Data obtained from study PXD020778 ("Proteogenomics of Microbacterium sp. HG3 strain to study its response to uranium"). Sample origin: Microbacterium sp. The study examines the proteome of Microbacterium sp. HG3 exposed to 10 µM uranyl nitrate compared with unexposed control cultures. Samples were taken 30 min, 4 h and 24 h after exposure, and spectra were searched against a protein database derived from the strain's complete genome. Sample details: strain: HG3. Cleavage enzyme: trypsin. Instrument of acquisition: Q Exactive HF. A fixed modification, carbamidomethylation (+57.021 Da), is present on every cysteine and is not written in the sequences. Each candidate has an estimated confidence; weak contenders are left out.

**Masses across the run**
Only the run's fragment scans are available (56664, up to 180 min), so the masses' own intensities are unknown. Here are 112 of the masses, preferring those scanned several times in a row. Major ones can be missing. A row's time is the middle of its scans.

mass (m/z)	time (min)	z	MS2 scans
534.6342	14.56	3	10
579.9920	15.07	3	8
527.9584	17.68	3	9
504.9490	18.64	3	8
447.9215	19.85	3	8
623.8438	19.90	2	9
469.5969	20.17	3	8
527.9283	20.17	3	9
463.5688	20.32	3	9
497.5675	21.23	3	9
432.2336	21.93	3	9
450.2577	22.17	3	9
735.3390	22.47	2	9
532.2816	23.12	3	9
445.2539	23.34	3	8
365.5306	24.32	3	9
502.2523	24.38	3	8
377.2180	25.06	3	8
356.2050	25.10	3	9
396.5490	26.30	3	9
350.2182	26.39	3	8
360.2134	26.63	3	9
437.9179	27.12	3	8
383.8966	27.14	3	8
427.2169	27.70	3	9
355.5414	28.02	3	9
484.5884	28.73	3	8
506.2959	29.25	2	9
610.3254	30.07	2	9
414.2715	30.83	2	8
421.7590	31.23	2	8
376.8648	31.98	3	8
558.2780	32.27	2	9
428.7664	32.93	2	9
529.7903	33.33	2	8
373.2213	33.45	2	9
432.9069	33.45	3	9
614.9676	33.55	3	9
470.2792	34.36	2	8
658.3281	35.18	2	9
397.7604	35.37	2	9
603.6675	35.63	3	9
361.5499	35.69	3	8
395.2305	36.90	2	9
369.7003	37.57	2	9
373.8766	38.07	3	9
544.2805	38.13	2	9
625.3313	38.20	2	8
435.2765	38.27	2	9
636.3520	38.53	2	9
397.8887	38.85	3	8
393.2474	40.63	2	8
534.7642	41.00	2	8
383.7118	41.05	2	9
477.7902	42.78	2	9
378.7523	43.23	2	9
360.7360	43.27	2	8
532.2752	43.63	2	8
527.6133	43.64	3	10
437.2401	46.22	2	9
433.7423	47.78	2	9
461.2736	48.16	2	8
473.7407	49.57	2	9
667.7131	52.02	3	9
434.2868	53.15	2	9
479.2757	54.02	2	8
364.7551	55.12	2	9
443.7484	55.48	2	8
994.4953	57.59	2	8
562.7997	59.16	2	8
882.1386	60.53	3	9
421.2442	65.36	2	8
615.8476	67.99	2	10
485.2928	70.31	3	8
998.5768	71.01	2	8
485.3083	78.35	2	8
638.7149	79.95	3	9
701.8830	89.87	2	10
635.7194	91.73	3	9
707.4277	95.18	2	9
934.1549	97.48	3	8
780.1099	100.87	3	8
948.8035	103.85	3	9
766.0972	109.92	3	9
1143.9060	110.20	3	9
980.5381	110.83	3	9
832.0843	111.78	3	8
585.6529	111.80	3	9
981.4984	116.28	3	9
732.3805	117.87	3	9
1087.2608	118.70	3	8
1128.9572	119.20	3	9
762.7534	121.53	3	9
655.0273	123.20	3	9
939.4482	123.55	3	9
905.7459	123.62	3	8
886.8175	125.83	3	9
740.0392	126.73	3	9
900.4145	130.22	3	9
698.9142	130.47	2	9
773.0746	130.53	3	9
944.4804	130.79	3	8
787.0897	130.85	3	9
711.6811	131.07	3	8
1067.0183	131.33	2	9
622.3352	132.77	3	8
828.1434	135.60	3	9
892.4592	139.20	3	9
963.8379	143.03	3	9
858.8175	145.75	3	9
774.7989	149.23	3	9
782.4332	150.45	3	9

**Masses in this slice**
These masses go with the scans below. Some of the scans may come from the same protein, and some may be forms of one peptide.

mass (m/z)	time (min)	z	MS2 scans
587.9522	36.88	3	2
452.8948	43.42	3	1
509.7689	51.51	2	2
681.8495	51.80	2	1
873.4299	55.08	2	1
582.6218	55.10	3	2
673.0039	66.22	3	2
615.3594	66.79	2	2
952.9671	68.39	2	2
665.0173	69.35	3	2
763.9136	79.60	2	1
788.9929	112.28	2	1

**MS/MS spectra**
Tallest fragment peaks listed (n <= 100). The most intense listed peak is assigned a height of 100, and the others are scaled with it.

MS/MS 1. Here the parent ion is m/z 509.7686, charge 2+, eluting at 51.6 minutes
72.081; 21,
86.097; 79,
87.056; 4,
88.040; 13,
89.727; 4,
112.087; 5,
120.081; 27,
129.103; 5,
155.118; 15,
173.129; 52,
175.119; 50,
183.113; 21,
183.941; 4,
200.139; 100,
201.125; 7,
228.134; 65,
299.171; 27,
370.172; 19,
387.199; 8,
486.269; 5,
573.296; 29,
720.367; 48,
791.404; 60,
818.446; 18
Annotated peaks:
mz,ion
175.119,y1
387.199,y3
486.269,y4
573.296,y5
720.367,y6
791.404,y7
228.134,b2
299.171,b3
370.172,y3-NH3
87.056,a1
200.139,a2
72.081,imm(V)
86.097,imm(L/I)
88.040,imm(D)
112.087,imm(R-NH3)
120.081,imm(F)
Top hit: NLAFSVPDR (99%)
Protein: Hemolysin family protein (PWF71_10450, A0AAJ5V8L1, Microbacterium maritypicum)

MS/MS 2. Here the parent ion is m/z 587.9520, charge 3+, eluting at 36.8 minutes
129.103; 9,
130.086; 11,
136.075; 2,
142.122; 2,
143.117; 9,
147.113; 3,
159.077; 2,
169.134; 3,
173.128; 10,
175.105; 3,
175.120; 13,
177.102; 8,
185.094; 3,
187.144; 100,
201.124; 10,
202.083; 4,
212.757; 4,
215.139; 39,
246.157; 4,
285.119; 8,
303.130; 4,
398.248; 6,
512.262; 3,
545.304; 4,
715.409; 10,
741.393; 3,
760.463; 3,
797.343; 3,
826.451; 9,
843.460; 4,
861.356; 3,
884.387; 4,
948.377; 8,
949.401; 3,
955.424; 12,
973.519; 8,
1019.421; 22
Annotated peaks:
mz,ion
175.120,y1
246.157,y2
512.262,y4
861.356,y7
948.377,y8
1019.421,y9
215.139,b2
884.387,y8-CH4SO
955.424,y9-CH4SO
187.144,a2
159.077,int AS
173.128,int LS-CO
201.124,int LS
202.083,int SN
285.119,int SNT-H2O
303.130,int SNT
Top hit: TLLSNTIASSM(+15.99)DEHAR (90%)
Protein: tRNA N6-adenosine threonylcarbamoyltransferase (tsaD, A0A4Y4B9K2, Microbacterium maritypicum)

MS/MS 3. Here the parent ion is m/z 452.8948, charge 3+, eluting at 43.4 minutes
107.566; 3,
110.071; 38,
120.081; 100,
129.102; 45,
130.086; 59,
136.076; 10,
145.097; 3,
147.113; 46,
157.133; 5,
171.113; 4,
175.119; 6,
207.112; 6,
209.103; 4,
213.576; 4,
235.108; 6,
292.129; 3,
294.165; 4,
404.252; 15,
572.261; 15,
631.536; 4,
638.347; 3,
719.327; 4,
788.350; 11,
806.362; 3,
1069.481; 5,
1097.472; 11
Annotated peaks:
mz,ion
147.113,y1
404.252,y4
638.347,y6
294.165,b2
572.261,b4
719.327,b5
806.362,b6
1097.472,b9
129.102,y1-H2O
130.086,y1-NH3
788.350,b6-H2O
1069.481,a9
171.113,int GL
207.112,int FS-CO
235.108,int FS
292.129,int FSG
110.071,imm(H)
120.081,imm(F)
136.076,imm(Y)
Top hit: HRYDFSFSGLK (99%)
Protein: tRNA N6-adenosine threonylcarbamoyltransferase (tsaD, A0A4Y4B9K2, Microbacterium maritypicum)

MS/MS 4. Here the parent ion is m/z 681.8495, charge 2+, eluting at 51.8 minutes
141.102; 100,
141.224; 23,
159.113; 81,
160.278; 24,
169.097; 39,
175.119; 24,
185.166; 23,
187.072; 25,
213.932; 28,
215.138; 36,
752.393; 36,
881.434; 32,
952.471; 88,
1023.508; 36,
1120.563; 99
Annotated peaks:
mz,ion
175.119,y1
752.393,y6
881.434,y7
952.471,y8
1023.508,y9
1120.563,y10
215.138,a2
141.102,int PA-CO
169.097,int PA
Top hit: LEPAAEEYLATR (99%)

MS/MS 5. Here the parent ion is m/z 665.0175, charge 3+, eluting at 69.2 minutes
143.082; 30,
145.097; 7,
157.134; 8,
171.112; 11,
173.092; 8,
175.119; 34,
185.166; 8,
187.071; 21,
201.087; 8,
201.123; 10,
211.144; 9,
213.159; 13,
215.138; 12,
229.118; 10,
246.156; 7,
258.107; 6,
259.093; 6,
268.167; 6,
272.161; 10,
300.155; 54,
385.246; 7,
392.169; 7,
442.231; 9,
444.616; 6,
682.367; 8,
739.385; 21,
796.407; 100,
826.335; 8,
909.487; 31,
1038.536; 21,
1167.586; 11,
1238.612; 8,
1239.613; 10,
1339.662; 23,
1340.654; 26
Annotated peaks:
mz,ion
175.119,y1
246.156,y2
682.367,y6
739.385,y7
796.407,y8
909.487,y9
1038.536,y10
1167.586,y11
1238.612,y12
1339.662,y13
143.082,b2
442.231,b5
145.097,int TA-CO
171.112,int IG
173.092,int TA
185.166,int IV-CO
187.071,int GE
201.087,int AE
201.123,int VT
213.159,int IV
259.093,int EE
272.161,int VTA
300.155,int IGE
385.246,int IVTA
1239.613,y12 M+1
1340.654,y13 M+1
Top hit: AAIGEIVTAEELGGGELHAR (99%)
Protein: Acetyl-CoA carboxylase subunit beta (MLI01_08570, A0A4Y4B5J5, Microbacterium maritypicum)

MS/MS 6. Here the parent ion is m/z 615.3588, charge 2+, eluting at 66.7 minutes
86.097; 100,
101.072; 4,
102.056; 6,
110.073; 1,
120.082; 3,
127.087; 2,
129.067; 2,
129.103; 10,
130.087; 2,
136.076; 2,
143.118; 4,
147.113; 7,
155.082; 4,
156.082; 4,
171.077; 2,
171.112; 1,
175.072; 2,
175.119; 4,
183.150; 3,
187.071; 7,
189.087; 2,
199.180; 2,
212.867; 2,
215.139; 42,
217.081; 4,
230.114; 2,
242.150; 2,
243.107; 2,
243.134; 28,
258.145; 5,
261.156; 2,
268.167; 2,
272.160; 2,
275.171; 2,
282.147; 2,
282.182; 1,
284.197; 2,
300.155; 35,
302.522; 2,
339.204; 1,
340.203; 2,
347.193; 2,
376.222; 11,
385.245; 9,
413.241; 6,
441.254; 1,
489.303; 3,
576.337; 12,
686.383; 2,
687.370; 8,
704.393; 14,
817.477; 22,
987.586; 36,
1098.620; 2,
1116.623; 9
Annotated peaks:
mz,ion
147.113,y1
275.171,y2
376.222,y3
489.303,y4
576.337,y5
704.393,y6
817.477,y7
987.586,y9
1116.623,y10
243.134,b2
300.155,b3
413.241,b4
129.103,y1-H2O
130.087,y1-NH3
258.145,y2-NH3
686.383,y6-H2O
687.370,y6-NH3
1098.620,y10-H2O
282.147,b3-H2O
215.139,a2
272.160,a3
385.245,a4
143.118,int GL-CO
171.112,int GL
187.071,int EG
230.114,int TQ
242.150,int IQ
284.197,int GLI
86.097,imm(L/I)
101.072,imm(Q)
102.056,imm(E)
Top hit: IEGLIQSLTQK (99%)
Protein: M23 family metallopeptidase (F6W70_12450, A0AAD3X0R0, Microbacterium maritypicum)

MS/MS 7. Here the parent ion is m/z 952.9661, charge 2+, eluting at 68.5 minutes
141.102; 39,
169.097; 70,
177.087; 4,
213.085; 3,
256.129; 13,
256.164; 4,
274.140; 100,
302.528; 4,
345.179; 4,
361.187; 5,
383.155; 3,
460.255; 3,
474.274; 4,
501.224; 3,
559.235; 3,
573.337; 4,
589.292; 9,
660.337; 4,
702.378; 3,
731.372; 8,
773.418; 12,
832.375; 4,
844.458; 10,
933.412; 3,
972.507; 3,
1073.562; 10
Annotated peaks:
mz,ion
177.087,y2
274.140,y3
345.179,y4
832.375,y9
933.412,y10
256.164,b3
474.274,b5
573.337,b6
702.378,b7
773.418,b8
844.458,b9
972.507,b10
1073.562,b11
256.129,y3-H2O
141.102,int AP-CO
169.097,int AP
213.085,int PD
361.187,int AAAF
559.235,int PDSTSA
Top hit: IAAAFVEAAQTPDSTSAPAS (99%)

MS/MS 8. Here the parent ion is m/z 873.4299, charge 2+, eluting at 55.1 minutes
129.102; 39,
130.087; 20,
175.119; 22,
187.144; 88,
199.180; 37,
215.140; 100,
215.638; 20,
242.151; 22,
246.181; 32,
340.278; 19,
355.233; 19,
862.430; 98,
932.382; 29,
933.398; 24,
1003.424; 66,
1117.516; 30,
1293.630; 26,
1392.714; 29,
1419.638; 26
Relative to scan 2, this peptide measures about 15.99 Da lighter. The peaks in common include scan 2's b2 and y1. Shifted by that mass: that scan's y8 to 932.382, y9 to 1003.424.
Annotated peaks:
mz,ion
175.119,y1
932.382,y8
1003.424,y9
215.140,b2
187.144,a2
Top hit: TLLSNTIASSMDEHAR (90%)
Protein: tRNA N6-adenosine threonylcarbamoyltransferase (tsaD, A0A4Y4B9K2, Microbacterium maritypicum)

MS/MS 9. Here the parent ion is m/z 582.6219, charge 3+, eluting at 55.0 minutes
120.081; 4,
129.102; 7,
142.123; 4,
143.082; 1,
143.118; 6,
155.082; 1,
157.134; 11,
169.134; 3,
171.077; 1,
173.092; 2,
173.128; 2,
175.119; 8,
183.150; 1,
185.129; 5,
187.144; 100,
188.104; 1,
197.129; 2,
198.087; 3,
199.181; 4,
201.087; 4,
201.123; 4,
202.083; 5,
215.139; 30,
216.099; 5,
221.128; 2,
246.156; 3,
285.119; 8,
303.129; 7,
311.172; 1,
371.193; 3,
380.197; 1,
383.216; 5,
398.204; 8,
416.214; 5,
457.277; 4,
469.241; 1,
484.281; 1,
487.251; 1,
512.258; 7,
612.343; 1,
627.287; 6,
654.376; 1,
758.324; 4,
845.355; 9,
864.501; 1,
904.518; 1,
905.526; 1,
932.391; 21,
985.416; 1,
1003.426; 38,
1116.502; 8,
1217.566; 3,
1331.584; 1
The same neutral mass as scan 8, at another charge and at about the same time. The peaks in common include scan 8's b2, y1, y8 and y9.
Annotated peaks:
mz,ion
175.119,y1
246.156,y2
383.216,y3
512.258,y4
627.287,y5
758.324,y6
845.355,y7
932.391,y8
1003.426,y9
1116.502,y10
1217.566,y11
1331.584,y12
215.139,b2
985.416,y9-H2O
197.129,b2-H2O
612.343,b6-H2O
187.144,a2
157.134,int IA-CO
173.128,int LS-CO
185.129,int IA
188.104,int NT-CO
198.087,int NT-H2O
201.123,int LS
202.083,int SN
216.099,int NT
285.119,int SNT-H2O
303.129,int SNT
416.214,int LSNT
Top hit: TLLSNTIASSMDEHAR (99%)
Protein: tRNA N6-adenosine threonylcarbamoyltransferase (tsaD, A0A4Y4B9K2, Microbacterium maritypicum)

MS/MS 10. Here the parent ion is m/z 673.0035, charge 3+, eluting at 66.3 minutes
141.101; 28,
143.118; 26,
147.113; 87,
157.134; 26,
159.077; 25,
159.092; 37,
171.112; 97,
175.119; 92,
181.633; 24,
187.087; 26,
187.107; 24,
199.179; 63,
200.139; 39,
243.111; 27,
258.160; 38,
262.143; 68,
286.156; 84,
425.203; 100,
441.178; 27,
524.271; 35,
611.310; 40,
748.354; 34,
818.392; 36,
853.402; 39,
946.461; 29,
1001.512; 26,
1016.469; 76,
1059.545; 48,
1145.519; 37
Annotated peaks:
mz,ion
147.113,y1
262.143,y2
425.203,y3
524.271,y4
611.310,y5
853.402,y7
1016.469,y8
1145.519,y9
171.112,b2
143.118,a2
159.077,int GT
187.107,int SV
243.111,int NQ
Top hit: LGTMDKLLEYNQSVYDK (99%)
Protein: M23 family metallopeptidase (F6W70_12450, A0AAD3X0R0, Microbacterium maritypicum)

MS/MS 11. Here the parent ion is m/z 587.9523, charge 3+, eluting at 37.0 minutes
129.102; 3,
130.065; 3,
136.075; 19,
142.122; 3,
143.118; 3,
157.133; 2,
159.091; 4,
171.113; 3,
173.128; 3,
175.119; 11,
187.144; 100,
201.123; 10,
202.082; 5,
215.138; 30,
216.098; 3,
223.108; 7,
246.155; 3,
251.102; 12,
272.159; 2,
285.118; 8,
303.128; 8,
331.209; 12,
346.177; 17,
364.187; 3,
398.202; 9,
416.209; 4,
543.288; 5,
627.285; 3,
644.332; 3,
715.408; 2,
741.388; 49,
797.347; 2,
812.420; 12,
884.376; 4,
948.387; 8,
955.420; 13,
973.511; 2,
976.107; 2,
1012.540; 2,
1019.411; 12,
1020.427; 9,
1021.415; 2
Same precursor as scan 2 and at about the same time. Recurring here: that scan's b2, y1, y2, y8 and y9.
Annotated peaks:
mz,ion
175.119,y1
246.155,y2
627.285,y5
948.387,y8
1019.411,y9
215.138,b2
797.347,y7-CH4SO
955.420,y9-CH4SO
187.144,a2
272.159,int IAS
285.118,int SNT-H2O
303.128,int SNT
Top hit: TLLSNTIASSM(+15.99)DEHAR (90%)
Protein: tRNA N6-adenosine threonylcarbamoyltransferase (tsaD, A0A4Y4B9K2, Microbacterium maritypicum)
Looks chimeric with: YSIAPTPDGVR/2 at m/z 588.31, with b2 251.102, y3 331.209, b3 364.187, y5 543.288, y6 644.332, y7 741.388, y8 812.420, y10 1012.540

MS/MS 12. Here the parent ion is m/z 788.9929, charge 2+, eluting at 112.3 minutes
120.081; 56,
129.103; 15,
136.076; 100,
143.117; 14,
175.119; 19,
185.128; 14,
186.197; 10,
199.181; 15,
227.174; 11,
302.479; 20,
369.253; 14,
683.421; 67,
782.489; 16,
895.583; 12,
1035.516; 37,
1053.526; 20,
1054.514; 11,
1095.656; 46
Annotated peaks:
mz,ion
175.119,y1
683.421,y7
782.489,y8
895.583,y9
1095.656,y11
227.174,b2
369.253,b4
199.181,a2
185.128,int LA
Top hit: LLAALEALVPAAAVVR (90%)

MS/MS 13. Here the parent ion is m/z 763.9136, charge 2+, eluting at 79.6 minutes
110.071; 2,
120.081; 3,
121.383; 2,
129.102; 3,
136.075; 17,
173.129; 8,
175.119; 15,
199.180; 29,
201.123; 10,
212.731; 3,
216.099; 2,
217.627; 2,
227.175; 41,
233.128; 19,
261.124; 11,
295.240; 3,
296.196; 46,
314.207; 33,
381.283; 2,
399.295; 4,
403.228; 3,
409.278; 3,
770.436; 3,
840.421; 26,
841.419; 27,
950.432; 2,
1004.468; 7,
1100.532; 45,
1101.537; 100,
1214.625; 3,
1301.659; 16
Annotated peaks:
mz,ion
175.119,y1
403.228,y3
840.421,y8
1100.532,y10
227.175,b2
314.207,b3
296.196,b3-H2O
409.278,b4-H2O
199.180,a2
173.129,int LS-CO
201.123,int LS
233.128,int PY-CO
261.124,int PY
136.075,imm(Y)
841.419,y8 M+1
Top hit: LLSLPYPGGPEIDR (90%)
Protein: tRNA N6-adenosine threonylcarbamoyltransferase (tsaD, A0A4Y4B9K2, Microbacterium maritypicum)

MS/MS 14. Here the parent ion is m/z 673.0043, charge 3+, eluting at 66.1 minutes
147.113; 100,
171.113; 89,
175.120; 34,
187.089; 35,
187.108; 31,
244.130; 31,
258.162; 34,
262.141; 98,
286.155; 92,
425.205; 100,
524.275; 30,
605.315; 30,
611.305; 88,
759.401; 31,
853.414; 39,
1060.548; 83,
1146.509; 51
Same precursor as scan 10 and at about the same time. The peaks in common include that scan's b2, y1, y2, y3, y4, y5 and y7.
Annotated peaks:
mz,ion
147.113,y1
262.141,y2
425.205,y3
524.275,y4
611.305,y5
853.414,y7
171.113,b2
759.401,b7
244.130,y2-H2O
187.108,int SV
Top hit: LGTMDKLLEYNQSVYDK (99%)
Protein: M23 family metallopeptidase (F6W70_12450, A0AAD3X0R0, Microbacterium maritypicum)

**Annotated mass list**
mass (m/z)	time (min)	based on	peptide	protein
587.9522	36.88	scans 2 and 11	TLLSNTIASSM(+15.99)DEHAR	tsaD
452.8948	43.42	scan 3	HRYDFSFSGLK	tsaD
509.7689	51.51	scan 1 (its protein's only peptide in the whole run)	NLAFSVPDR	Hemolysin family protein (A0AAJ5V8L1) (rests on one peptide)
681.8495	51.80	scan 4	LEPAAEEYLATR	-
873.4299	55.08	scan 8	TLLSNTIASSMDEHAR	tsaD
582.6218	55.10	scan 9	TLLSNTIASSMDEHAR	tsaD
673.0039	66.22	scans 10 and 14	LGTMDKLLEYNQSVYDK	M23 family metallopeptidase (A0AAD3X0R0)
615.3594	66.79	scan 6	IEGLIQSLTQK	M23 family metallopeptidase (A0AAD3X0R0)
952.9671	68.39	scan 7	IAAAFVEAAQTPDSTSAPAS	-
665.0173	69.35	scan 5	AAIGEIVTAEELGGGELHAR	Acetyl-CoA carboxylase subunit beta (A0A4Y4B5J5)
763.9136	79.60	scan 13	LLSLPYPGGPEIDR	tsaD
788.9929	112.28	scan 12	LLAALEALVPAAAVVR	-

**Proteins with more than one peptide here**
- Scans 2, 3, 8, 9, 11 and 13: 3 peptides of tRNA N6-adenosine threonylcarbamoyltransferase (tsaD, A0A4Y4B9K2, Microbacterium maritypicum). These scans cover residues 25-40, 177-190 and 215-225 of its 355 residues.
- Scans 6, 10 and 14: 2 peptides of M23 family metallopeptidase (F6W70_12450, A0AAD3X0R0, Microbacterium maritypicum). These scans cover residues 91-101 and 186-202 of its 452 residues.